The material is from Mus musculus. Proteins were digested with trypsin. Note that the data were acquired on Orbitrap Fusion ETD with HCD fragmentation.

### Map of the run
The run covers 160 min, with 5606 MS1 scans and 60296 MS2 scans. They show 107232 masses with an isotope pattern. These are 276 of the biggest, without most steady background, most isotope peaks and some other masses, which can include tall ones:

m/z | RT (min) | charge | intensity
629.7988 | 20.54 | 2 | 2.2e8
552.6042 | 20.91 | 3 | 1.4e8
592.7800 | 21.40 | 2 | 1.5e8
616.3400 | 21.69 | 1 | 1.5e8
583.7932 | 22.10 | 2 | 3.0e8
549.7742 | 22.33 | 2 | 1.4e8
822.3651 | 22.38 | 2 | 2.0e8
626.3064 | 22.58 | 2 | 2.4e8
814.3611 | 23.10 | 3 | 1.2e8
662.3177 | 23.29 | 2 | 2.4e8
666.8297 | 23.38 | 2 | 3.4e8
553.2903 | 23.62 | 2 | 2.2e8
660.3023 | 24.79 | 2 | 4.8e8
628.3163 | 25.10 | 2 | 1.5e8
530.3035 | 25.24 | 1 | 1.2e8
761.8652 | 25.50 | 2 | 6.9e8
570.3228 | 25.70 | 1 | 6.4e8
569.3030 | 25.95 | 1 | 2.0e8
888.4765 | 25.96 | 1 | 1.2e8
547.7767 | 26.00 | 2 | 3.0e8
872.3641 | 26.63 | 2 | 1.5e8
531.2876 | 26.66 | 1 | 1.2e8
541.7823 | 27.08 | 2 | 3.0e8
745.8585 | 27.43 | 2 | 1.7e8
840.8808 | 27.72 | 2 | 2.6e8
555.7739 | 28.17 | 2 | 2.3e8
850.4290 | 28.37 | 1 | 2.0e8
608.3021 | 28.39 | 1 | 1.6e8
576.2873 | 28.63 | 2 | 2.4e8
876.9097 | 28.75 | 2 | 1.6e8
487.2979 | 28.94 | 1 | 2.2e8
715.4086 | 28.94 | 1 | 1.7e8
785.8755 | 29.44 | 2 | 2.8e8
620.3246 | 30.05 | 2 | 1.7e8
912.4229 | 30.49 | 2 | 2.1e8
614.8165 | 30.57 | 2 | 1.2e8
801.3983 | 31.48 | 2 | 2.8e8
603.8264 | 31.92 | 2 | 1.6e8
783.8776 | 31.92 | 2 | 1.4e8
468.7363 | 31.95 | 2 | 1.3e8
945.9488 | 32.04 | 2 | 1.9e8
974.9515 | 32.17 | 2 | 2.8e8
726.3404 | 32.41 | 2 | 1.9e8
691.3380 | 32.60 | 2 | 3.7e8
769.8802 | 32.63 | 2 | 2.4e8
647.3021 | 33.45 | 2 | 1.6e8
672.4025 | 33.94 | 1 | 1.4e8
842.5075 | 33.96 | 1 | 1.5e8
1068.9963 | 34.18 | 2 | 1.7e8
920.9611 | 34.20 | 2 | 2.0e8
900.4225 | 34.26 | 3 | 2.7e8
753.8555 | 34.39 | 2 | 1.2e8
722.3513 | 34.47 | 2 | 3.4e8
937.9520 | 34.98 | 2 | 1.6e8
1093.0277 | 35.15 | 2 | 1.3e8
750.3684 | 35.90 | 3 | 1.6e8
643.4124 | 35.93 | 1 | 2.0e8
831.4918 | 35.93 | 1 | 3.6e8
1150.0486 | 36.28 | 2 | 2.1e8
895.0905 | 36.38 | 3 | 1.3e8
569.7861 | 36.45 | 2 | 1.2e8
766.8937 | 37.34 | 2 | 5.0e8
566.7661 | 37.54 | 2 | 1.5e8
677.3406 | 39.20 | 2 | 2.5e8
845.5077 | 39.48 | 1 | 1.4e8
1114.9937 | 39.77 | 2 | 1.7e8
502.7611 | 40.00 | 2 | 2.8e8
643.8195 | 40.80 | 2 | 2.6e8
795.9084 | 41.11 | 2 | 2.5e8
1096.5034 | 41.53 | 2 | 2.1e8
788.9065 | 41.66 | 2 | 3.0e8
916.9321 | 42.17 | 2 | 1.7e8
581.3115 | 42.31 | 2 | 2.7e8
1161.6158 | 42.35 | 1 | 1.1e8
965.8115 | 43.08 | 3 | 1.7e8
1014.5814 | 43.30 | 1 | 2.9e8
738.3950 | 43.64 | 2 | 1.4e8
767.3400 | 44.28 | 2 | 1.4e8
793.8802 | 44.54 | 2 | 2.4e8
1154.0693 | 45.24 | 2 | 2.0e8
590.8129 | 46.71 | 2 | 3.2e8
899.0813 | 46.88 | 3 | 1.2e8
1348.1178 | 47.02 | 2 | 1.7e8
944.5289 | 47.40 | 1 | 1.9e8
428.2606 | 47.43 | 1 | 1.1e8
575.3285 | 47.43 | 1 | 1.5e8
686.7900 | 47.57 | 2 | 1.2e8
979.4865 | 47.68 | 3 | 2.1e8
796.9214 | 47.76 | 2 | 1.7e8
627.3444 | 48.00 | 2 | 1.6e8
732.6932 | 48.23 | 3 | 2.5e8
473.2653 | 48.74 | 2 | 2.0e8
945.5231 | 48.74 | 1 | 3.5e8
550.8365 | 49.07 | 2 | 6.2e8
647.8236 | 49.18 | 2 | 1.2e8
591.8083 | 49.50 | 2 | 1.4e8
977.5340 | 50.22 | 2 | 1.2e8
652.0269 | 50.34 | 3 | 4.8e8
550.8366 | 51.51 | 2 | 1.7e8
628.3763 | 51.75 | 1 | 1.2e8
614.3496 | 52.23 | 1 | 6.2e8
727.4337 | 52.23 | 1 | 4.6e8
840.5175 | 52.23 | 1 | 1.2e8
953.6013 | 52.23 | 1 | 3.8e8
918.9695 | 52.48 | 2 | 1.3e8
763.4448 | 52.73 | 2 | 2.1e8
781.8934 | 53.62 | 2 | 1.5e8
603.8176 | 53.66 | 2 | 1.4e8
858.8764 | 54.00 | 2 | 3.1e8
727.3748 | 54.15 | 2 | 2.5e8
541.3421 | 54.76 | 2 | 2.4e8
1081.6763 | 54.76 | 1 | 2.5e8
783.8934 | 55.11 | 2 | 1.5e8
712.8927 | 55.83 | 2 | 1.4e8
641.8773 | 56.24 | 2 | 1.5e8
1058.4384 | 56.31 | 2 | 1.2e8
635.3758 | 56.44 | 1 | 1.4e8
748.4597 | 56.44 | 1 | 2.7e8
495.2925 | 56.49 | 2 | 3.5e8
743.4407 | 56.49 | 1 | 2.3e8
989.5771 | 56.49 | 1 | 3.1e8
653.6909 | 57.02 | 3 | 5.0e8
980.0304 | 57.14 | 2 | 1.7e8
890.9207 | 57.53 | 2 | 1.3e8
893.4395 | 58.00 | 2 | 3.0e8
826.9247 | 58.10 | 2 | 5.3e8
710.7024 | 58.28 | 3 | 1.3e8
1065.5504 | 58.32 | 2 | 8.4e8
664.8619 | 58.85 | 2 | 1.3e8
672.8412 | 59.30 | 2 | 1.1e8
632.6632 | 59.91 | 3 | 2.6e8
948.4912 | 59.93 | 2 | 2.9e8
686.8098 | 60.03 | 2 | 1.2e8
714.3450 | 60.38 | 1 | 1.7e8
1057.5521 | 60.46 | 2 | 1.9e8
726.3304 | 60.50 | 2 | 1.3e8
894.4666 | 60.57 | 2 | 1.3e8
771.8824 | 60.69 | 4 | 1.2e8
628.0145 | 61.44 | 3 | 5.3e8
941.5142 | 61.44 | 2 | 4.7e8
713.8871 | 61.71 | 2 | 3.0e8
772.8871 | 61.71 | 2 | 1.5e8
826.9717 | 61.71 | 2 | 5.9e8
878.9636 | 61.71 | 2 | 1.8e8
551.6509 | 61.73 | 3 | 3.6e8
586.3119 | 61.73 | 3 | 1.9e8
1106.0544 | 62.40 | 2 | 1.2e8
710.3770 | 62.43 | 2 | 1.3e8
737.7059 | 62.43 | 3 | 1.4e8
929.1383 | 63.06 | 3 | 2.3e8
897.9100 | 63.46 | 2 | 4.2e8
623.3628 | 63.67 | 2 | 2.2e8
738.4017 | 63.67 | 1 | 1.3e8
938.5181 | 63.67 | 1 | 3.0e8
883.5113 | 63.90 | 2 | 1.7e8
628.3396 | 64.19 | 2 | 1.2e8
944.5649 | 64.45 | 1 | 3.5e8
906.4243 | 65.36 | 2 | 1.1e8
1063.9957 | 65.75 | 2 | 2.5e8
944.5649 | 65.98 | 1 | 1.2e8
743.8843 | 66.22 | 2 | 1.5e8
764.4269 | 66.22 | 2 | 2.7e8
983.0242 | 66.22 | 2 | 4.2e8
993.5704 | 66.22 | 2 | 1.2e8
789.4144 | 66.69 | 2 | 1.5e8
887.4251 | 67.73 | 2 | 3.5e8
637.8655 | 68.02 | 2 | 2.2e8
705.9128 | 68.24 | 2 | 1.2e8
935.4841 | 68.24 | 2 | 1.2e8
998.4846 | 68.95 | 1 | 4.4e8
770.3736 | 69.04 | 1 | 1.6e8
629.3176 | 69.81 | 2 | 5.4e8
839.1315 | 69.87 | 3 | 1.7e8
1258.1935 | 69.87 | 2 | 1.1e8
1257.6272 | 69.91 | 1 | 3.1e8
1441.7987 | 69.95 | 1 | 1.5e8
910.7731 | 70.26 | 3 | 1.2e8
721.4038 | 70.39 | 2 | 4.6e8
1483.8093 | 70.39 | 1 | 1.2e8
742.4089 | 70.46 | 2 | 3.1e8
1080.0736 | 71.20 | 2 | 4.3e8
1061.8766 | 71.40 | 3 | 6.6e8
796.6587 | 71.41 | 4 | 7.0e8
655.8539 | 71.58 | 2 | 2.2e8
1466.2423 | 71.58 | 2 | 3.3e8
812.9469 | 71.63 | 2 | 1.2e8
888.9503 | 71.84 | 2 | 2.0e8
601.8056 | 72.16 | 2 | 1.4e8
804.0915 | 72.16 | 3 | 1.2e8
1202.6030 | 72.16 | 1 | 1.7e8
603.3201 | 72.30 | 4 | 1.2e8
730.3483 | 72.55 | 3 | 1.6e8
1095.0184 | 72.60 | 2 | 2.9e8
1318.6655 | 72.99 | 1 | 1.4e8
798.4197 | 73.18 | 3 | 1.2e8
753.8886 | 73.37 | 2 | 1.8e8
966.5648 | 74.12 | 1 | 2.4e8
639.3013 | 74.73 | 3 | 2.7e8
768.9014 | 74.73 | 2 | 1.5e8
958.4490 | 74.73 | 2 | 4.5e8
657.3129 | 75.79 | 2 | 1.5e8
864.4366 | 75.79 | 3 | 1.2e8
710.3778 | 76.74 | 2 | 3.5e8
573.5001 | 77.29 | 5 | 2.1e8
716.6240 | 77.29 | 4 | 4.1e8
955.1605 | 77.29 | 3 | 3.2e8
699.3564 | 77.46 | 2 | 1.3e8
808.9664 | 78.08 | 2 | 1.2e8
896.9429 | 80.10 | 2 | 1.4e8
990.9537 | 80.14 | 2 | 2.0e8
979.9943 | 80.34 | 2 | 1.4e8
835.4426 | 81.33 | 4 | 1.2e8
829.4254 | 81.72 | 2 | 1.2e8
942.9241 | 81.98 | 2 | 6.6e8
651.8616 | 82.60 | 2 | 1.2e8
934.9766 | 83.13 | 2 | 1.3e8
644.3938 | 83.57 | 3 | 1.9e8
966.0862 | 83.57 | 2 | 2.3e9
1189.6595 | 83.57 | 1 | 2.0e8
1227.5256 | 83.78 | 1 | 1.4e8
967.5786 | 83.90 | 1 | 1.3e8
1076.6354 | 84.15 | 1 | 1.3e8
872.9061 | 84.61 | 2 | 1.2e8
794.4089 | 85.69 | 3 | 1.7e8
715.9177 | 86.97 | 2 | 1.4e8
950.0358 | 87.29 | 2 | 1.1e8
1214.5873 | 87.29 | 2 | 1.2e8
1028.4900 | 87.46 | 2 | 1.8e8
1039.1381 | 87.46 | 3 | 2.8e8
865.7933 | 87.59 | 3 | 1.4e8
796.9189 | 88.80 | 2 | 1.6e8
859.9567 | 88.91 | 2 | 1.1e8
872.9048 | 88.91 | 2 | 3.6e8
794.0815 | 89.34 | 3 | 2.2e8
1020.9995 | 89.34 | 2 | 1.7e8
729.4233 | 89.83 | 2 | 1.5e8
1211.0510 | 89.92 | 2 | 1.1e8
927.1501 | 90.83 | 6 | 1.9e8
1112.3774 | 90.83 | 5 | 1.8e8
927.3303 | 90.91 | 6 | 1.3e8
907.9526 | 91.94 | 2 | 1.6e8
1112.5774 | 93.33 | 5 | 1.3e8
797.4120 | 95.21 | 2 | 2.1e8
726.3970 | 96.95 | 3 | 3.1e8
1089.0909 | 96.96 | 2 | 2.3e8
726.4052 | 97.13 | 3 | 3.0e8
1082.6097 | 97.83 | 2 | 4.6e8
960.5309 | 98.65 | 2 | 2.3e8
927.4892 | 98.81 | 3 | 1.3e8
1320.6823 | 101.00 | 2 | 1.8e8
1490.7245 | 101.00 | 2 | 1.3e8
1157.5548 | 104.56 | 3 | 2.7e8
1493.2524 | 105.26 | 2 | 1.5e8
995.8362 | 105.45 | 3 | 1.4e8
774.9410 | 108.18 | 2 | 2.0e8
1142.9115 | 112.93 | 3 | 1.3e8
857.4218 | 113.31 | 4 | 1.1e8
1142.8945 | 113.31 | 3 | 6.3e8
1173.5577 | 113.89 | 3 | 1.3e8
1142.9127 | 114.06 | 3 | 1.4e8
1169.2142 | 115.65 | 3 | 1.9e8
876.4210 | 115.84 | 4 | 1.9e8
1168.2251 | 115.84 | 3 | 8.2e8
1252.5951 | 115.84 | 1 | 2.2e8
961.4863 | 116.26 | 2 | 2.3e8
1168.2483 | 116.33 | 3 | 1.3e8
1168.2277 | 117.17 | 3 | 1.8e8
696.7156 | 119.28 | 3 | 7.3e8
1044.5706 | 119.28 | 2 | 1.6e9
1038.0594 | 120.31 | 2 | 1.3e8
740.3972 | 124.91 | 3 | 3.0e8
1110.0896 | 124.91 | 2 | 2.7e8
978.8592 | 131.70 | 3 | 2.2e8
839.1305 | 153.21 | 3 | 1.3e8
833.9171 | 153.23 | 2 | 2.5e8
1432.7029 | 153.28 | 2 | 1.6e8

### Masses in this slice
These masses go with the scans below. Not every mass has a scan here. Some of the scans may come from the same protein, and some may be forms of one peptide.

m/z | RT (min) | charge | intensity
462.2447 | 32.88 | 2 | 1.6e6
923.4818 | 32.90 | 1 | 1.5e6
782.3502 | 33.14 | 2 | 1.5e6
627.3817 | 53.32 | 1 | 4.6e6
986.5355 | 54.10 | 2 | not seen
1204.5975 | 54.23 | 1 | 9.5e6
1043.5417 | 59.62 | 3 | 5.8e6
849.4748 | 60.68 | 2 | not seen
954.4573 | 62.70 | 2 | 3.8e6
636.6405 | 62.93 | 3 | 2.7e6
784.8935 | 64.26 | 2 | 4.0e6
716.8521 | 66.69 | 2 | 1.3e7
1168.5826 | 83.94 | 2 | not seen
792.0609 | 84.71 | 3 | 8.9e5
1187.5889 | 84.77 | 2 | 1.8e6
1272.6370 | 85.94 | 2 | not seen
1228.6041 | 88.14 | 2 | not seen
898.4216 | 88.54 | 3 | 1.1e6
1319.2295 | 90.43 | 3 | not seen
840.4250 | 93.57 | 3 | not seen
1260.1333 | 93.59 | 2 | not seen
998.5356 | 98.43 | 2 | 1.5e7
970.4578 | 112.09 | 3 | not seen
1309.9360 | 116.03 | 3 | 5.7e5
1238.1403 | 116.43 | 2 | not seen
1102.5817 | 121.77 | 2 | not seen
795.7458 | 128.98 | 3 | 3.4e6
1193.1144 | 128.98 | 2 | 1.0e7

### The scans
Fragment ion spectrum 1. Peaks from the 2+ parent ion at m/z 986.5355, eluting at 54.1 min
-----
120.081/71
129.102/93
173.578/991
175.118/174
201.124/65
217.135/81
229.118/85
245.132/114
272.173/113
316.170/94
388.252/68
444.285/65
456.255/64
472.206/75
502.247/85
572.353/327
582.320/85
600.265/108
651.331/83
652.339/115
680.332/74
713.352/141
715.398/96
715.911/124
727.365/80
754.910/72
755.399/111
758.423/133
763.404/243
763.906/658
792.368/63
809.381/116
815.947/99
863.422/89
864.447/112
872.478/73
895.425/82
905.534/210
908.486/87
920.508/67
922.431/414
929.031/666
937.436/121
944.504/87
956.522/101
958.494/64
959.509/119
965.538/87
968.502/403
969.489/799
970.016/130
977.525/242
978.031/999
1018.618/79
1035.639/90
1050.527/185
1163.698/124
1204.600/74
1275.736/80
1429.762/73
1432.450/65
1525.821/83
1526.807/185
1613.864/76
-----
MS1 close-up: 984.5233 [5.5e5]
Peaks accounted for:
ion	m/z
y1	175.118
a2	201.124
b2	229.118
y2	272.173
y5-NH3	582.320
a6	652.339
b6	680.332
y12++	715.398
b14-H2O++	763.906
b7-NH3	792.368
b7	809.381
y14++	815.947
y15++	872.478
y8-NH3	905.534
y16-NH3++	920.508
y16++	929.031
b8	937.436
parent-H2O++	977.525
parent-NH3++	978.031
y9-NH3	1018.618
y9	1035.639
b9	1050.527
y10	1163.698
y11-NH3	1275.736
y13-H2O	1525.821
b14-H2O	1526.807
y14-NH3	1613.864
Match: DLISNHEQLPILGNRPR (99%)

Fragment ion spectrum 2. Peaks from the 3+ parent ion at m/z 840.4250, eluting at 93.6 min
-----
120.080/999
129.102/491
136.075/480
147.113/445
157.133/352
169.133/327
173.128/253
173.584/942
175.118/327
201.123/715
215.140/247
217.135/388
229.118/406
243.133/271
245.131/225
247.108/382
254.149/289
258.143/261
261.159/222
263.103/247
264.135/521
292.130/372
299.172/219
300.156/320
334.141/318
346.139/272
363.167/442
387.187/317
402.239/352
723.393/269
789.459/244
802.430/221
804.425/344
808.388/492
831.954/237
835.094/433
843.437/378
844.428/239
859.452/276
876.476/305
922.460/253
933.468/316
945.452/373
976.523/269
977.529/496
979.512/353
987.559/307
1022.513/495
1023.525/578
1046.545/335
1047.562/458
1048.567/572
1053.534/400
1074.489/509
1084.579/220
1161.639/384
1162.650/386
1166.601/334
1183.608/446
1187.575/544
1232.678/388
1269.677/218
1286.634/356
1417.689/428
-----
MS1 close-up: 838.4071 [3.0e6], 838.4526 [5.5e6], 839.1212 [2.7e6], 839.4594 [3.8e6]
Peaks accounted for:
ion	m/z
Imm-F	120.080
y1-H2O	129.102
Imm-Y	136.075
y1	147.113
y2-H2O	258.143
a2	264.135
b2	292.130
internal LAN	299.172
b3-NH3	346.139
b3	363.167
y3-H2O	387.187
y6	808.388
b8-H2O	843.437
b8-NH3	844.428
y15++	922.460
y7	945.452
y17++	1022.513
y8	1074.489
b10-H2O	1084.579
y9	1187.575
y10	1286.634
y11	1417.689
Match: QYALSLANLQMVLEHFQQEEK (99%)

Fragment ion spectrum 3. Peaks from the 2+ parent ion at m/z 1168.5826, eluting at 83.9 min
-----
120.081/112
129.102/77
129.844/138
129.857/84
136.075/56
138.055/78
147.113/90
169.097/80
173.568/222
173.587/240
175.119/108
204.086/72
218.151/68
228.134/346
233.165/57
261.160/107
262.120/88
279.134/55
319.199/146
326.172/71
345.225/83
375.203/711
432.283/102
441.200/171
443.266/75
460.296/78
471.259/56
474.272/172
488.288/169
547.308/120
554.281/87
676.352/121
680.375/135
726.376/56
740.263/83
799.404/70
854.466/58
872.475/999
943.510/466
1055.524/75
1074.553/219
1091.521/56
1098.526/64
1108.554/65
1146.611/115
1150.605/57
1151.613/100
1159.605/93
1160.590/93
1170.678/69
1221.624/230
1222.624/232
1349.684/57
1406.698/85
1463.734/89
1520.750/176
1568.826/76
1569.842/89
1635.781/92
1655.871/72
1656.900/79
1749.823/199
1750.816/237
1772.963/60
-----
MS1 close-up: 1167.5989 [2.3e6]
Peaks accounted for:
ion	m/z
Imm-F	120.081
y1-H2O	129.102
y1	147.113
internal AP	169.097
y2	218.151
b2	228.134
internal FL-CO	233.165
internal FL	261.160
internal NF	262.120
y3	319.199
internal PVE	326.172
b3	375.203
y4	432.283
internal PVED	441.200
a4	460.296
b4-NH3	471.259
internal NFLV	474.272
b4	488.288
y5	547.308
internal PVEDI	554.281
y6	676.352
b7-NH3	799.404
y8-H2O	854.466
y8	872.475
y9	943.510
y10	1074.553
b11-NH3	1098.526
y11	1221.624
y11 iso1	1222.624
y12	1349.684
y13	1406.698
y14	1463.734
y15	1520.750
y16	1635.781
y17	1749.823
y17 iso1	1750.816
Match: INFLVNN(deam)GGGQFMAPVEDITAK (98%)

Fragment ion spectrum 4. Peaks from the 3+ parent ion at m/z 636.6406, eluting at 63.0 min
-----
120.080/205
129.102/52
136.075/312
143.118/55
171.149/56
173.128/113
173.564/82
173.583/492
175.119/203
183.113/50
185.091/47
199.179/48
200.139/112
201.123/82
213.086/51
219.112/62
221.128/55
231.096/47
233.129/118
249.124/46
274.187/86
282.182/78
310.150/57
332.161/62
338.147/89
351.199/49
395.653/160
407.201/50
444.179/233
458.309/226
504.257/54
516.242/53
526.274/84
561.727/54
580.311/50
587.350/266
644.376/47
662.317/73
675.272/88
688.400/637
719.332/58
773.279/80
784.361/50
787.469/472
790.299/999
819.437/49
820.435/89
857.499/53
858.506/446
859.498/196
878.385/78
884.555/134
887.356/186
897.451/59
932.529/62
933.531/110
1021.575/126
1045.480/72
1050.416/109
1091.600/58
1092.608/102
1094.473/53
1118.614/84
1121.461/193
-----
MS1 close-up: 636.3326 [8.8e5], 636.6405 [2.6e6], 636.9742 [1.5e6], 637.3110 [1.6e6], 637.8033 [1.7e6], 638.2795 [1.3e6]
Peaks accounted for:
ion	m/z
Imm-Y	136.075
internal VT-CO	173.128
y1	175.119
internal VT-H2O	183.113
internal PS	185.091
internal VT	201.123
internal DP	213.086
internal TE	231.096
y2	274.187
internal PYA	332.161
b7++	395.653
b8++	444.179
y4	458.309
b5	526.274
y5	587.350
b6	675.272
y6	688.400
b7-NH3	773.279
y14++	784.361
y7	787.469
b7	790.299
y8	858.506
b8	887.356
y9	1021.575
b9	1050.416
y10	1118.614
b10	1121.461
Match: RPSANC(mmts)DPYAVTEAIVR (99%)

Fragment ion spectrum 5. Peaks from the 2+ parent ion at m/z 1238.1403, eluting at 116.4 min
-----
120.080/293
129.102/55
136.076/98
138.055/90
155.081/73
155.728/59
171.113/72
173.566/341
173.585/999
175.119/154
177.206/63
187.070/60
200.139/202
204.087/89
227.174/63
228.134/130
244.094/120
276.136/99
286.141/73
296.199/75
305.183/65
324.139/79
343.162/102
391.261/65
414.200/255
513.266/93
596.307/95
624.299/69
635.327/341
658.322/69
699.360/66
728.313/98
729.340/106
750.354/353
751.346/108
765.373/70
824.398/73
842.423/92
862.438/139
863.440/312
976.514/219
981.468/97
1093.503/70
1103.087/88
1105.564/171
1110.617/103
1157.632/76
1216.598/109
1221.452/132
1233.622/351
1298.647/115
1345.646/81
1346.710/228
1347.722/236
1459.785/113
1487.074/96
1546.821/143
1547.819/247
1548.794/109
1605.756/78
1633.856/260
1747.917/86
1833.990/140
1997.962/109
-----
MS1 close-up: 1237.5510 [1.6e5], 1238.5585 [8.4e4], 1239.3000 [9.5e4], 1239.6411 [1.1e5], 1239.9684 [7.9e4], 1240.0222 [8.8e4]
Peaks accounted for:
ion	m/z
Imm-F	120.080
b2	171.113
y1	175.119
internal VQ-CO	200.139
internal LI	227.174
internal VQ	228.134
internal QD	244.094
internal VQD	343.162
b4	414.200
b5	513.266
b6-H2O	624.299
y5	635.327
b7	729.340
y6	750.354
b8	842.423
y7	863.440
y8	976.514
y9	1105.564
y10-NH3	1216.598
y10	1233.622
y11	1346.710
y11 iso1	1347.722
y12	1459.785
y13	1546.821
y13 iso1	1547.819
y14	1633.856
y16	1833.990
Match: AVQDVESLSSLIQEILDFNQAR (99%)

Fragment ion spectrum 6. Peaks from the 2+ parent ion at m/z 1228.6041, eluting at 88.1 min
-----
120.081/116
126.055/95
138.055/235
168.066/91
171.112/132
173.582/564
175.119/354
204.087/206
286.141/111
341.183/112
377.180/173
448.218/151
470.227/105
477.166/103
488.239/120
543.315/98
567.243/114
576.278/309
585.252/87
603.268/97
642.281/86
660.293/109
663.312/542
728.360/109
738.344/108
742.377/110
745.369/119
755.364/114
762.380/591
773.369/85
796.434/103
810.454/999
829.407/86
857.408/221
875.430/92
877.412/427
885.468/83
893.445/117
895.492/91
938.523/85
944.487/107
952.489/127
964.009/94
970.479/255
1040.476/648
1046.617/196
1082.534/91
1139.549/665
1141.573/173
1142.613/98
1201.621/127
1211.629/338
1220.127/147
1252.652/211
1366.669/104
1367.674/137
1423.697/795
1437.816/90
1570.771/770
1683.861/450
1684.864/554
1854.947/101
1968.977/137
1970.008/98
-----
Peaks accounted for:
ion	m/z
Imm-F	120.081
b2	171.112
y1	175.119
internal N(deam)GI	286.141
b4-H2O	341.183
y3	377.180
y4	448.218
b5-H2O	470.227
b5	488.239
y6	576.278
b6-H2O	585.252
b6	603.268
b7-H2O	642.281
b7	660.293
y7	663.312
b8-H2O	755.364
y8	762.380
b8	773.369
y9	877.412
y10	1040.476
y11	1139.549
y13	1366.669
y13 iso1	1367.674
y14	1423.697
y15	1570.771
y16	1683.861
y16 iso1	1684.864
y19	1968.977
Match: VASTEN(deam)GIIFGNIVYDVSGAASDR (98%)

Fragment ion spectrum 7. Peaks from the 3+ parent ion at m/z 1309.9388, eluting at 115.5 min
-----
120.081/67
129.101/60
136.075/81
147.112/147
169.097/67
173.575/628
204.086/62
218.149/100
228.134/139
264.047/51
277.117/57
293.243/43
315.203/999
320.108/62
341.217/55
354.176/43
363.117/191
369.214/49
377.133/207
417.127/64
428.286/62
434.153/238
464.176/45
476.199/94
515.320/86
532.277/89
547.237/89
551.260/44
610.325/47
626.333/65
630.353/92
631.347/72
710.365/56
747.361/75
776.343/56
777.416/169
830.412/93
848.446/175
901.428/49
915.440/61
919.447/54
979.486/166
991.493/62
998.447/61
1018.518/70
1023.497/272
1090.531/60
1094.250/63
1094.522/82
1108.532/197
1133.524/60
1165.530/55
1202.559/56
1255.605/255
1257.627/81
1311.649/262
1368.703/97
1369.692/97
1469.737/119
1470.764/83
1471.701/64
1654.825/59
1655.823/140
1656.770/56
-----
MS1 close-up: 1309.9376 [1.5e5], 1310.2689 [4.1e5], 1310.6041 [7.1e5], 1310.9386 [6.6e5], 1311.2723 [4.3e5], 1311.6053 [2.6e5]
Peaks accounted for:
ion	m/z
Imm-F	120.081
y1-H2O	129.101
Imm-Y	136.075
y1	147.112
internal AP	169.097
y2	218.149
b2	228.134
internal NC(mmts)	264.047
internal FE	277.117
y3	315.203
internal C(mmts)VA	320.108
internal NC(mmts)V	363.117
internal PGTI	369.214
b3	377.133
y4	428.286
internal NC(mmts)VA	434.153
internal NYGE	464.176
b4	476.199
y5	515.320
internal PGTIY	532.277
b5	547.237
y6	630.353
y7	777.416
y8	848.446
b9	915.440
y9	979.486
y10-H2O	1090.531
y10	1108.532
b11	1165.530
y11	1255.605
y12	1368.703
y13	1469.737
y15	1654.825
Match: INC(mmts)VAPGTIYSQTAVDNYGEMGQTLFEMAFDSIPAK (99%)

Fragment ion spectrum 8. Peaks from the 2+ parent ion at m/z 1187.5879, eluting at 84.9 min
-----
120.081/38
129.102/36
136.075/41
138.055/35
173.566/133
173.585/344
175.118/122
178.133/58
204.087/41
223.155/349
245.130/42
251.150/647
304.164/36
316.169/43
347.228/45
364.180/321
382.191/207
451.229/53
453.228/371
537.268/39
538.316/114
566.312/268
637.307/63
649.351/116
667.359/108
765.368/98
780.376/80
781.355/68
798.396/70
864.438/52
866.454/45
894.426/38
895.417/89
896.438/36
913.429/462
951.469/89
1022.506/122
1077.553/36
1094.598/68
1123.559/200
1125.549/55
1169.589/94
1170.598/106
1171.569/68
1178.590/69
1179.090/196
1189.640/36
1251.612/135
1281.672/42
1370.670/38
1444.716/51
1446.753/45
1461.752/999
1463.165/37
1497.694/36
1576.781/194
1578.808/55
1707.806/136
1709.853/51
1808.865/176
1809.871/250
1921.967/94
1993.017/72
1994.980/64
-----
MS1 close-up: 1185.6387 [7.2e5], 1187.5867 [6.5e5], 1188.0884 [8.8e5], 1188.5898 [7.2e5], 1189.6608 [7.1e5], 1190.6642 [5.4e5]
Peaks accounted for:
ion	m/z
Imm-F	120.081
y1	175.118
a2	223.155
internal LM	245.130
b2	251.150
y2	304.164
internal LMA	316.169
b3-H2O	364.180
b3	382.191
y3	451.229
b4	453.228
a5	538.316
b5	566.312
y4	637.307
b6-H2O	649.351
b6	667.359
y5	765.368
b7	798.396
y6	864.438
b8-H2O	895.417
b8	913.429
y7	951.469
y8	1022.506
b10	1123.559
parent-H2O++	1178.590
parent-NH3++	1179.090
b11	1251.612
y12-NH3	1444.716
y12	1461.752
y13	1576.781
y14	1707.806
y15	1808.865
y15 iso1	1809.871
y16	1921.967
Match: HLMALTMDPLQTASVQWFER (99%)

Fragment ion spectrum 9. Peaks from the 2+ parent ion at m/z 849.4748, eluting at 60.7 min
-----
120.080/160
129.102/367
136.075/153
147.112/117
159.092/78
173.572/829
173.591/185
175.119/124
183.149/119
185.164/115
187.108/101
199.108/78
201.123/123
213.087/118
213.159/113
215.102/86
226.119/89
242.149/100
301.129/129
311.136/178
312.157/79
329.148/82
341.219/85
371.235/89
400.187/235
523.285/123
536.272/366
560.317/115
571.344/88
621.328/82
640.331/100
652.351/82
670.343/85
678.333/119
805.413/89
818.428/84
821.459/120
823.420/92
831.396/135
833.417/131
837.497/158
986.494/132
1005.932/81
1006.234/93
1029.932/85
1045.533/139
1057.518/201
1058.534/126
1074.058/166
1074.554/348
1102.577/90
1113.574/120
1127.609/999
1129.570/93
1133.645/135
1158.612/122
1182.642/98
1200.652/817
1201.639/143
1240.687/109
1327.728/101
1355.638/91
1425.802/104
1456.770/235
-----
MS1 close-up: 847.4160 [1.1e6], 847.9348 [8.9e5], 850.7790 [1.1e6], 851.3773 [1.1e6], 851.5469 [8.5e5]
Peaks accounted for:
ion	m/z
y1	175.119
b3	371.235
y5	560.317
b5	571.344
y10	1127.609
y11	1240.687
y12	1327.728
y13	1456.770
Match: IKESLPIELDQLSGR (90%)
Another precursor seems to contribute: EAQAVPATLQELEATK, 2+, precursor 849.95. Ions: y1 147.112, b3 329.148, b4 400.187, y7 818.428, y11 1200.652

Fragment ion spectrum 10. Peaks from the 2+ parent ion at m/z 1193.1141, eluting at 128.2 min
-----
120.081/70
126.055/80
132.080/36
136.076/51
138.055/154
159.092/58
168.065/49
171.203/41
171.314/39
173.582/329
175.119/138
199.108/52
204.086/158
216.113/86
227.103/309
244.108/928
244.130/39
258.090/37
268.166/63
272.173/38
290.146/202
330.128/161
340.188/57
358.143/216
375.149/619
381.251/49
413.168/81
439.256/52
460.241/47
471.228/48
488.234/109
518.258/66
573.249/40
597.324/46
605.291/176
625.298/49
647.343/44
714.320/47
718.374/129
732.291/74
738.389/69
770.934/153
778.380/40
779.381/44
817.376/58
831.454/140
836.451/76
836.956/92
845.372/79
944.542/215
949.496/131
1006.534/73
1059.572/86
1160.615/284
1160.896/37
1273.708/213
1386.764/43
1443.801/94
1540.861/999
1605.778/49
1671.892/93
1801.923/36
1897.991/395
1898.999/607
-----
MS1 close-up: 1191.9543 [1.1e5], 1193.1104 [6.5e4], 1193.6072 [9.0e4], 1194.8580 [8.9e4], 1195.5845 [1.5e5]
Peaks accounted for:
ion	m/z
Imm-W	159.092
y1	175.119
internal PE-CO	199.108
a2	216.113
internal PE	227.103
b2	244.108
internal PGL	268.166
y2	290.146
internal LPE	340.188
internal PEM	358.143
b3	375.149
internal PGLI	381.251
a4	460.241
internal MLPE	471.228
b4	488.234
y4	518.258
internal PGLITD	597.324
y5	605.291
internal PEMPGL	625.298
b6	714.320
y6	718.374
y14++	770.934
a7	817.376
y7	831.454
y15++	836.451
y15++ iso1	836.956
b7	845.372
y8	944.542
y17++	949.496
y9	1059.572
y10	1160.615
y11	1273.708
y12	1386.764
y13	1443.801
y14	1540.861
y15	1671.892
y17	1897.991
y17 iso1	1898.999
Match: GWMLPEMPGLITDILLSLDDR (99%)

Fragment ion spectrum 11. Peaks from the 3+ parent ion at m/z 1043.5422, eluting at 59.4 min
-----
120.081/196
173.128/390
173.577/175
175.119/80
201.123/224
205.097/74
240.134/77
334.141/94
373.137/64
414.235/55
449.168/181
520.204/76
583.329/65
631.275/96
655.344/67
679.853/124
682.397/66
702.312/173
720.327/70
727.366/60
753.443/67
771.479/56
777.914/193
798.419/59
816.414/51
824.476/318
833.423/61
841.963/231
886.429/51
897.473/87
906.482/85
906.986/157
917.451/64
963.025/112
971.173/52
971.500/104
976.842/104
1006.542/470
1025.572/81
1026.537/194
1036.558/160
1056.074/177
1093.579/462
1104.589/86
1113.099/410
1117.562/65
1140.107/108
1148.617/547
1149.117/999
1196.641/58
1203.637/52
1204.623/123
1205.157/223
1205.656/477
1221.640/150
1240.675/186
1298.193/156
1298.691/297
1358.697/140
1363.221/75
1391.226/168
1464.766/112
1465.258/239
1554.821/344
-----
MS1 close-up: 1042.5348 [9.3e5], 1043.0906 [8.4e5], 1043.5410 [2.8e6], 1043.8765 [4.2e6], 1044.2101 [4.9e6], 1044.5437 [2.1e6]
Peaks accounted for:
ion	m/z
Imm-F	120.081
a2	173.128
y1	175.119
b2	201.123
internal FG	205.097
internal FGE	334.141
internal GEDA	373.137
internal NVSI	414.235
internal FGED	449.168
y5	583.329
b6-H2O	631.275
y13++	679.853
y6	682.397
b7-H2O	702.312
b7	720.327
y7	753.443
y15++	777.914
y8	824.476
y16++	841.963
b9-H2O	886.429
y17-H2O++	897.473
y17++	906.482
y17++ iso1	906.986
y18++	963.025
y28+++	976.842
y19++	1006.542
y10	1036.558
y20++	1056.074
y11	1093.579
y21-NH3++	1104.589
y21++	1113.099
b11	1117.562
y22-NH3++	1140.107
y22++	1148.617
y22++ iso1	1149.117
y23-NH3++	1196.641
y12-H2O	1203.637
y12-NH3	1204.623
y23++	1205.157
y23++ iso1	1205.656
y12	1221.640
y24++	1240.675
y25++	1298.193
y25++ iso1	1298.691
y13	1358.697
y27++	1391.226
y28++	1464.766
y28++ iso1	1465.258
y15	1554.821
Match: SIFGEDALANVSIEKPVHQGPDAAVTGHIR (99%)

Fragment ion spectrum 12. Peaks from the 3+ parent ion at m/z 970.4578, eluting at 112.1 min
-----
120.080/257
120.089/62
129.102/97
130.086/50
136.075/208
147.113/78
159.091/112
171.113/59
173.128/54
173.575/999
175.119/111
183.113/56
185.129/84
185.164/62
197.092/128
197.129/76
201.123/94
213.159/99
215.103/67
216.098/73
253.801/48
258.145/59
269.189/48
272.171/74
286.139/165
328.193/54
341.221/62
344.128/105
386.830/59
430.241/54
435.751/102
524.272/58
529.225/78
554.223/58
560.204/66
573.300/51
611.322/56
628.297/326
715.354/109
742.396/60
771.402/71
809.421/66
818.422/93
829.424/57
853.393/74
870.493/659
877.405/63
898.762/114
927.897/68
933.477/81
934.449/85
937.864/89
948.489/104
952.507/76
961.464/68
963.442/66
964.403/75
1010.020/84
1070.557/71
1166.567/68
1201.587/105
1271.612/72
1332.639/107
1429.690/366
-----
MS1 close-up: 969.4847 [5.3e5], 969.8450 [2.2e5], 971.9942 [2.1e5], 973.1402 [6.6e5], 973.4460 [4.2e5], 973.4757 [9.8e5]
Peaks accounted for:
ion	m/z
y1-H2O	129.102
y1-NH3	130.086
Imm-Y	136.075
y1	147.113
b2-H2O	197.092
b2	215.103
a3	258.145
b3	286.139
internal LIN	341.221
internal PMD	344.128
y8++	435.751
internal PPSEI	524.272
b5	529.225
internal PMDSE	560.204
b6	628.297
y13++	715.354
y8	870.493
y11	1201.587
y12	1332.639
y13	1429.690
Match: (ac)-TAAENVC(mmts)YTLINVPMDSEPPSEISLK (90%)

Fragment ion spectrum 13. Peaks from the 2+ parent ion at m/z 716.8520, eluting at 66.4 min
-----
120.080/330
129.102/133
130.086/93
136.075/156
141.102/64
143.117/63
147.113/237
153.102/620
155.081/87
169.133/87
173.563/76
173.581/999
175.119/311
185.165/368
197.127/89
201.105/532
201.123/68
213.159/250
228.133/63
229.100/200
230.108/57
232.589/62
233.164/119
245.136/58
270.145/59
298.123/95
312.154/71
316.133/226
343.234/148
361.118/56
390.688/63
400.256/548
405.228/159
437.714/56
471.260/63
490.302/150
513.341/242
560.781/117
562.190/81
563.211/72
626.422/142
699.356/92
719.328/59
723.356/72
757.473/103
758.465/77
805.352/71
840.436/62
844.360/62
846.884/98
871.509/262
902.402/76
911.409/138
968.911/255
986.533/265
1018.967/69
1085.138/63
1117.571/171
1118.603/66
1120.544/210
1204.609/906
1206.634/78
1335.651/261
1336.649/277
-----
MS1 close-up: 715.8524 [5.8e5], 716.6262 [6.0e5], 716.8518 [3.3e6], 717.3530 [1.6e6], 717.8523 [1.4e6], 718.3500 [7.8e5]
Peaks accounted for:
ion	m/z
y1-H2O	129.102
y1-NH3	130.086
y1	147.113
internal GP	155.081
internal PV-CO	169.133
internal PV	197.127
a2	201.105
b2	229.100
b3-H2O	298.123
b3	316.133
y3	343.234
internal MDN	361.118
y4	400.256
y5	513.341
y6	626.422
y7	757.473
y8	871.509
y9	986.533
y10	1117.571
y11	1204.609
y12	1335.651
y12 iso1	1336.649
Match: PMSMDNMLLGPVK (99%)

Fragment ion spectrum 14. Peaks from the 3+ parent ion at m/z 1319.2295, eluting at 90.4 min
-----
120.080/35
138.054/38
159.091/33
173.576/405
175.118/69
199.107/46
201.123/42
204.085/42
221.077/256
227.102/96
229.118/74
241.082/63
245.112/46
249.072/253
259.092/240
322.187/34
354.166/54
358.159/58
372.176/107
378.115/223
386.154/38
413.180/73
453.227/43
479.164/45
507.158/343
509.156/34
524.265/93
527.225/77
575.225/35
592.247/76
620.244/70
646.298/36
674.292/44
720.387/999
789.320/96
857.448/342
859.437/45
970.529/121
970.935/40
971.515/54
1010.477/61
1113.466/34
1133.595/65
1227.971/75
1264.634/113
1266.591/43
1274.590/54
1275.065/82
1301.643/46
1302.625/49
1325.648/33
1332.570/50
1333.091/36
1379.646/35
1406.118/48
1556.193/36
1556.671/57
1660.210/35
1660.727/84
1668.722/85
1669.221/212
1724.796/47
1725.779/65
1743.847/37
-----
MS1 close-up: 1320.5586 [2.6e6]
Peaks accounted for:
ion	m/z
Imm-F	120.080
Imm-W	159.091
y1	175.118
internal PE-CO	199.107
internal VE-CO	201.123
a2	221.077
internal PE	227.102
internal VE	229.118
internal EE-H2O	241.082
b2	249.072
internal EE	259.092
y2	322.187
internal EEL-H2O	354.166
internal VEE	358.159
internal EEL	372.176
b3	378.115
internal PEW	413.180
y3	453.227
a4	479.164
b4	507.158
y4	524.265
internal PEWN	527.225
a5	592.247
b5	620.244
internal PEWNF	674.292
y6	720.387
internal PEWNFD	789.320
y7	857.448
y8	970.529
y17++	970.935
y9	1133.595
y10	1264.634
y29-NH3++	1660.210
y29++	1668.722
y29++ iso1	1669.221
y15	1724.796
Match: C(mmts)VEELPEWNFDGSSTFQSEGSNSDMYLHPVAMFR (99%)

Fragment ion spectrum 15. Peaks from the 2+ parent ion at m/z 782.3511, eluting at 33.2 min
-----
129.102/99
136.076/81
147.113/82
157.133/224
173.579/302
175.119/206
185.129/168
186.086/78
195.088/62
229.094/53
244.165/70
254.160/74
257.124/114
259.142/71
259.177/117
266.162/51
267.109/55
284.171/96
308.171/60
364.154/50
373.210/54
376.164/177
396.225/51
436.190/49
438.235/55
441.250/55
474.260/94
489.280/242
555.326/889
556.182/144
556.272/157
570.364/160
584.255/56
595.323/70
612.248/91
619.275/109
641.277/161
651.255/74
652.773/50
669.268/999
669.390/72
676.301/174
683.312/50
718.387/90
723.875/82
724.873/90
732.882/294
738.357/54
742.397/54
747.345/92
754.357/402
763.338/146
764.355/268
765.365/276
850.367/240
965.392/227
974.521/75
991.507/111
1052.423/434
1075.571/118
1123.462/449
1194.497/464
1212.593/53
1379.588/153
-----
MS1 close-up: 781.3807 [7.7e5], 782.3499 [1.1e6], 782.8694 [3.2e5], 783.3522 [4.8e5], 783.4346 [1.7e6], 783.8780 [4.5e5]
Peaks accounted for:
ion	m/z
y1-H2O	129.102
y1	147.113
a2	157.133
b2	185.129
internal GQA	257.124
b5	441.250
y5	619.275
y13-H2O++	652.773
y6	676.301
y7	763.338
y8	850.367
y9	965.392
y10	1052.423
y11	1123.462
y12	1194.497
y14	1379.588
Match: ALGQAASDSSGPEDMK (99%)

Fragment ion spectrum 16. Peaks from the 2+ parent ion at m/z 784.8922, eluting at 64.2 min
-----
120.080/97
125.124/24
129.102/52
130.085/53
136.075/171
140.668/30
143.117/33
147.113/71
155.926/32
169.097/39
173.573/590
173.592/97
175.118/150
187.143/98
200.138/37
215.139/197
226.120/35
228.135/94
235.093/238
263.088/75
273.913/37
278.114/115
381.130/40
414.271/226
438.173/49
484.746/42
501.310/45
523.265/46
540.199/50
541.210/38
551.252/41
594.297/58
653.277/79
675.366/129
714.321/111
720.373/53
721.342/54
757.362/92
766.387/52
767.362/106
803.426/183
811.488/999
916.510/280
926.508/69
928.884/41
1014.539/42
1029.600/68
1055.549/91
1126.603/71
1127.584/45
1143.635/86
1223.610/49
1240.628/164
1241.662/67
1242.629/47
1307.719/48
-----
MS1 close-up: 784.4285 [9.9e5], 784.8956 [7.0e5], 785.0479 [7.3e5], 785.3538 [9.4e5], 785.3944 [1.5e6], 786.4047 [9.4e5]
Peaks accounted for:
ion	m/z
y1-H2O	129.102
y1-NH3	130.085
Imm-Y	136.075
y1	147.113
a2	235.093
b2	263.088
y4	414.271
b4	540.199
b5	653.277
y7	675.366
y8	803.426
y9	916.510
y10	1029.600
y11-NH3	1126.603
y11	1143.635
Match: C(mmts)IYNLLQSSSPAVK (99%)

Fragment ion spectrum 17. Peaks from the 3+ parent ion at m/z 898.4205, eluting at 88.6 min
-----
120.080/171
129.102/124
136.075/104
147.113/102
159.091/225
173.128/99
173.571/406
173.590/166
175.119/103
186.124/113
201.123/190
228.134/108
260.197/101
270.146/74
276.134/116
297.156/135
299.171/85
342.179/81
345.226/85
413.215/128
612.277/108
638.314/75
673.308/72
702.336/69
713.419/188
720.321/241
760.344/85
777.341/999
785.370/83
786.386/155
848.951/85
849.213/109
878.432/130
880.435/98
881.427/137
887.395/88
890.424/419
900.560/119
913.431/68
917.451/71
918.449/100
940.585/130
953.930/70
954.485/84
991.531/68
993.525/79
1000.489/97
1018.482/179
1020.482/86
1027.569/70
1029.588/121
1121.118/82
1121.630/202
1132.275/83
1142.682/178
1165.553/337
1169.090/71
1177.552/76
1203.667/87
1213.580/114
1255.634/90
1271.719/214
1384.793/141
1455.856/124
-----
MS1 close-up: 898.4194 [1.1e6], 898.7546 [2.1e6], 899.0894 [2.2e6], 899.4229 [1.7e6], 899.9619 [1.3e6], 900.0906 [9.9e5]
Peaks accounted for:
ion	m/z
Imm-F	120.080
Imm-W	159.091
y1	175.119
internal PAQ	297.156
internal QIG	299.171
y3	345.226
internal PAQWE	612.277
y6	720.321
y7	777.341
y8	890.424
b9	917.451
y9	1018.482
y10	1165.553
b12	1213.580
Match: ITGTNAEVMPAQWEFQIGPC(mmts)EGIR (90%)

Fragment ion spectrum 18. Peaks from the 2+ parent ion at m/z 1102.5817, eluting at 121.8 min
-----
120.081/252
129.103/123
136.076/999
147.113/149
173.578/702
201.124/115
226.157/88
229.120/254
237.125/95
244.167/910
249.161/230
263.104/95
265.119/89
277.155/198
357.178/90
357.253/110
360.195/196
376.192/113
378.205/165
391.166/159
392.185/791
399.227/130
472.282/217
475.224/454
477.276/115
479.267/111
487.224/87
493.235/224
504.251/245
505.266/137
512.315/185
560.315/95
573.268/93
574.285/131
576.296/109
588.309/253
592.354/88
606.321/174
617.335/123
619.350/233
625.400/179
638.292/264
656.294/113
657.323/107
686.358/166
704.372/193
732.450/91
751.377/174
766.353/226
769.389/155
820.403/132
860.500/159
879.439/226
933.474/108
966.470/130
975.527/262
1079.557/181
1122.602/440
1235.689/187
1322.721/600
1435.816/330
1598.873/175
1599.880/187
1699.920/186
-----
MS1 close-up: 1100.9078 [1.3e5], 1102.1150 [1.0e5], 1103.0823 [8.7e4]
Peaks accounted for:
ion	m/z
Imm-F	120.081
y1-H2O	129.103
Imm-Y	136.076
y1	147.113
a2	201.124
y2-H2O	226.157
b2	229.120
internal TY-CO	237.125
y2	244.167
internal YI-CO	249.161
internal FD	263.104
internal TY	265.119
internal YI	277.155
y3	357.253
internal YIT-H2O	360.195
internal IFD	376.192
internal YIT	378.205
internal FDQ	391.166
b3	392.185
y4	472.282
a4	477.276
internal DYIT	493.235
internal IFDQ	504.251
b4	505.266
b5-H2O	588.309
b5	606.321
y5	619.350
y6	732.450
b6-H2O	751.377
b6	769.389
y7	860.500
y8	975.527
y9	1122.602
y10	1235.689
y11	1322.721
y12	1435.816
y13	1598.873
y13 iso1	1599.880
y14	1699.920
Match: LDYITYLSIFDQLFDIPK (99%)

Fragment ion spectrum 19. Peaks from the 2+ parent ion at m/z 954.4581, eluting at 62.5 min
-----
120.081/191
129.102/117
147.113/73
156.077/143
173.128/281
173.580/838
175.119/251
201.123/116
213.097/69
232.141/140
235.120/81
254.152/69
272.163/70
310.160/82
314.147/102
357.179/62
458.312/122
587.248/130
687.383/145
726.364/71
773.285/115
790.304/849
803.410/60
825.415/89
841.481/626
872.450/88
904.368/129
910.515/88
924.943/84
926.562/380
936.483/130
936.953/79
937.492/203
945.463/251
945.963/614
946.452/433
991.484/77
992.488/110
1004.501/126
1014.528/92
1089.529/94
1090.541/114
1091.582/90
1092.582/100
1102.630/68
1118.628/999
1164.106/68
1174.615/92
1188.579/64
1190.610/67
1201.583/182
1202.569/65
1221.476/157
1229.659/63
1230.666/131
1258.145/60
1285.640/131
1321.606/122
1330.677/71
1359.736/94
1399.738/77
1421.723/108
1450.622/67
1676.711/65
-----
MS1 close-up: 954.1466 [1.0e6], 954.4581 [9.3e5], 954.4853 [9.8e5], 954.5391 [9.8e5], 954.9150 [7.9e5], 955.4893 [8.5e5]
Same neutral mass as scan 4, at another charge. Shared peaks include that scan's b7, y1, y4 and y10.
Peaks accounted for:
ion	m/z
y1	175.119
internal AVT-H2O	254.152
internal AVT	272.163
y4	458.312
b7	790.304
y8-NH3	841.481
parent-H2O++	945.463
y10	1118.628
b13	1450.622
Match: RPSANC(mmts)DPYAVTEAIVR (60%); alternatively other (40%)

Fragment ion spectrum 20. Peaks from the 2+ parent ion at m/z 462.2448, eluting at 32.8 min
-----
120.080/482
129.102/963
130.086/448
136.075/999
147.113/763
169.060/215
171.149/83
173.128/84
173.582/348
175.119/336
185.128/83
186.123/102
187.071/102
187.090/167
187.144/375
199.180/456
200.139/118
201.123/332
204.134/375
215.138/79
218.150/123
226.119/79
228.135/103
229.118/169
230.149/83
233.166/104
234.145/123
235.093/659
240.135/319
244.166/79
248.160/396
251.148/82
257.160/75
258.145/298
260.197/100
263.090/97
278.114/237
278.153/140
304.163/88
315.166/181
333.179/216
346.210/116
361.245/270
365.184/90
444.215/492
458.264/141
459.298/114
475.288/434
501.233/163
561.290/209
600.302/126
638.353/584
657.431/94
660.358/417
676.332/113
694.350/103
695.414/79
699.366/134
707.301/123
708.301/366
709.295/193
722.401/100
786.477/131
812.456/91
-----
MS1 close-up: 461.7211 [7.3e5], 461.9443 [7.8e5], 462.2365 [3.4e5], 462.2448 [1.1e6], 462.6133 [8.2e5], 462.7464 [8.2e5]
Peaks accounted for:
ion	m/z
y1-H2O	129.102
y1-NH3	130.086
Imm-Y	136.075
y1	147.113
b2-H2O	169.060
b2	187.071
y2-H2O	230.149
y2	248.160
a3	258.145
y3	361.245
y4-NH3	458.264
y4	475.288
y5	638.353
b6	676.332
Match: EGVYNLTK (99%)

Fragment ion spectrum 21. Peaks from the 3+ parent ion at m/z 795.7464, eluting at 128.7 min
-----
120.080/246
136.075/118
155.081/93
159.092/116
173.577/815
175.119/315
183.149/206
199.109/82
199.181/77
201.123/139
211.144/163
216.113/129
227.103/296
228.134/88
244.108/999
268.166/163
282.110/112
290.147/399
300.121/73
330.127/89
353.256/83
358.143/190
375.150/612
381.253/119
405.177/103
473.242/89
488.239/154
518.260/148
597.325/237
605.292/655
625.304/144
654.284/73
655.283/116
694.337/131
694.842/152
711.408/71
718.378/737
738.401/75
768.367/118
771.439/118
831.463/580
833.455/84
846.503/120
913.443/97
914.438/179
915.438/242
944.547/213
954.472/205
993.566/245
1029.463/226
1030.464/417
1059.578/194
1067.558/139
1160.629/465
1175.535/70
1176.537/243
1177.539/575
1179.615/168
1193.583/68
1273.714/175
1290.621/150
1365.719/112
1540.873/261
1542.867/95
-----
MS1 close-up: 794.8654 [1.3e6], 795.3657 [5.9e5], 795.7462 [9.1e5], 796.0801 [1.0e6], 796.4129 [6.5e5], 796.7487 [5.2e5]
Same neutral mass as scan 10, in a different charge state and at about the same time. The peaks in common include scan 10's y5, y6, y7, y8, y9, y10, y11 and y14.
Peaks accounted for:
ion	m/z
internal PG	155.081
Imm-W	159.092
y1	175.119
internal LP-CO	183.149
internal PE-CO	199.109
internal LS	201.123
internal LP	211.144
a2	216.113
internal PE	227.103
b2	244.108
internal PGL	268.166
y2	290.147
internal PEM	358.143
b3	375.150
internal PGLI	381.253
y3	405.177
b4	488.239
y4	518.260
internal PGLITD	597.325
y5	605.292
internal PEMPGL	625.304
y6	718.378
y7	831.463
y8	944.547
y9	1059.578
y10	1160.629
y11	1273.714
y14	1540.873
Match: GWMLPEMPGLITDILLSLDDR (99%)

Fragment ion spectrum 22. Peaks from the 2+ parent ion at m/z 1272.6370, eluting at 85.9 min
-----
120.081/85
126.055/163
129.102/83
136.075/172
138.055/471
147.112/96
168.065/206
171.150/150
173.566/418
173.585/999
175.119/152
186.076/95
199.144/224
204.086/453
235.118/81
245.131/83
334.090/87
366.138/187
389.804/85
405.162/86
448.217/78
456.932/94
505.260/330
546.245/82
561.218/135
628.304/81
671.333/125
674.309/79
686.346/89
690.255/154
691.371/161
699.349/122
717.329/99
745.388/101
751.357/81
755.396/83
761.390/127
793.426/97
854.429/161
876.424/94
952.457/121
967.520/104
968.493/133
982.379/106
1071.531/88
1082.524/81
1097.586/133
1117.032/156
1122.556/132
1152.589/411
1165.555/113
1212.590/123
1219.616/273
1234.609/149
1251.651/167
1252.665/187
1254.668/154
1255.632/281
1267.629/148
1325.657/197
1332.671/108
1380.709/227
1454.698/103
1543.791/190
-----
Peaks accounted for:
ion	m/z
y1-H2O	129.102
Imm-Y	136.075
y1	147.112
a2	171.150
b2	199.144
y5	505.260
y7	691.371
y8	854.429
y9	967.520
y11	1152.589
y12-NH3	1234.609
y12	1251.651
Match: VVLPC(mmts)SVQEYQVGQLYSVAEASK selected as M+1 (85%); alternatively VVLPC(mmts)SVQEYQ(deam)VGQLYSVAEASK (5%)
Either deamidation, or the instrument picked a heavier isotope.

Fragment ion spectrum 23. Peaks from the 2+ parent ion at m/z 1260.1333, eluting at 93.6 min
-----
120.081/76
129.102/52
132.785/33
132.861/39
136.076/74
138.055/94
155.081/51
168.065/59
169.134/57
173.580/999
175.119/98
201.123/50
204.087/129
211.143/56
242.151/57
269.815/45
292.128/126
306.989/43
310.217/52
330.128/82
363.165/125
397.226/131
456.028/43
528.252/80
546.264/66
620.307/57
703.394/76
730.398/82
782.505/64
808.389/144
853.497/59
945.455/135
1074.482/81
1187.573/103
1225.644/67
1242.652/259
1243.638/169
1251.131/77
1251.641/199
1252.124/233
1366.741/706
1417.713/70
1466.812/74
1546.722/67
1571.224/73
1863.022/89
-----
The same neutral mass as scan 2, in a different charge state and at about the same time. Recurring here: that scan's b2, b3, y6, y7, y8 and y9.
Peaks accounted for:
ion	m/z
Imm-F	120.081
y1-H2O	129.102
Imm-Y	136.076
b2	292.128
b3	363.165
b5-NH3	546.264
y6	808.389
y7	945.455
y8	1074.482
y9	1187.573
parent-H2O++	1251.131
parent-NH3++	1251.641
Match: QYALSLANLQMVLEHFQQEEK (90%)

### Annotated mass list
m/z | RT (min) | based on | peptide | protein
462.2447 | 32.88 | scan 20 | EGVYNLTK | Pecr
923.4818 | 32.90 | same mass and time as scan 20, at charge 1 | EGVYNLTK | Pecr
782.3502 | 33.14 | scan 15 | ALGQAASDSSGPEDMK | Nomo1
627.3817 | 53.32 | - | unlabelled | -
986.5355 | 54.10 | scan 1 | DLISNHEQLPILGNRPR | Cd74
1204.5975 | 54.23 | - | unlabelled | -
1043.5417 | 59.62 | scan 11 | SIFGEDALANVSIEKPVHQGPDAAVTGHIR | Copb1
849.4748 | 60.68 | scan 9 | IKESLPIELDQLSGR | Oxr1
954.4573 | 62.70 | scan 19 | RPSANC(mmts)DPYAVTEAIVR (uncertain) | Glul, if the peptide is right
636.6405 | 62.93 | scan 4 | RPSANC(mmts)DPYAVTEAIVR | Glul
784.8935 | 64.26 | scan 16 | C(mmts)IYNLLQSSSPAVK | Copb1
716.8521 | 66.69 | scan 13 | PMSMDNMLLGPVK | Cd74
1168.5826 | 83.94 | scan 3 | INFLVNN(deam)GGGQFMAPVEDITAK | Pecr
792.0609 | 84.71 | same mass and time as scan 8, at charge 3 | HLMALTMDPLQTASVQWFER | Adsl
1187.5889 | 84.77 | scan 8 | HLMALTMDPLQTASVQWFER | Adsl
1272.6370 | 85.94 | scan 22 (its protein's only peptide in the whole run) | VVLPC(mmts)SVQEYQVGQLYSVAEASK selected as M+1 | Pitpnb (rests on one peptide)
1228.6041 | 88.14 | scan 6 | VASTEN(deam)GIIFGNIVYDVSGAASDR | Copb1
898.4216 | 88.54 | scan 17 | ITGTNAEVMPAQWEFQIGPC(mmts)EGIR | Glul
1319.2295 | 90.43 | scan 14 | C(mmts)VEELPEWNFDGSSTFQSEGSNSDMYLHPVAMFR | Glul
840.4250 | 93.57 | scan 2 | QYALSLANLQMVLEHFQQEEK | Trip11
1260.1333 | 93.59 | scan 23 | QYALSLANLQMVLEHFQQEEK | Trip11
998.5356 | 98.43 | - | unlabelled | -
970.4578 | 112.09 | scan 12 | (ac)-TAAENVC(mmts)YTLINVPMDSEPPSEISLK | Copb1
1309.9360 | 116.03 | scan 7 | INC(mmts)VAPGTIYSQTAVDNYGEMGQTLFEMAFDSIPAK | Pecr
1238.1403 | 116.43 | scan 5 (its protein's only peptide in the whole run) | AVQDVESLSSLIQEILDFNQAR | Rnf14 (rests on one peptide)
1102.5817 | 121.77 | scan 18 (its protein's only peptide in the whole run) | LDYITYLSIFDQLFDIPK | Sf3a3 (rests on one peptide)
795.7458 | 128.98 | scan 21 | GWMLPEMPGLITDILLSLDDR | Selenbp1 (or a close relative)
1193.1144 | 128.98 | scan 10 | GWMLPEMPGLITDILLSLDDR | Selenbp1 (or a close relative)

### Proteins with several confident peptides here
- Scans 1 and 13: 2 peptides of H-2 class II histocompatibility antigen gamma chain (Cd74, P04441). These scans cover residues 6-22 and 100-112 of its 279 residues.
- Scans 3, 7 and 20: 3 peptides of Peroxisomal trans-2-enoyl-CoA reductase (Pecr, Q99MZ7). These scans cover residues 101-122, 176-183 and 196-231 of its 303 residues.
- Scans 4, 14 and 17: 3 peptides of Glutamine synthetase (Glul, P15105). These scans cover residues 53-86, 190-213 and 341-357 of its 373 residues. Scan 19 may belong here too.
- Scans 6, 11, 12 and 16: 4 peptides of Coatomer subunit beta (Copb1, Q9JIF7). These scans cover residues 2-27, 248-261, 791-814 and 899-928 of its 953 residues.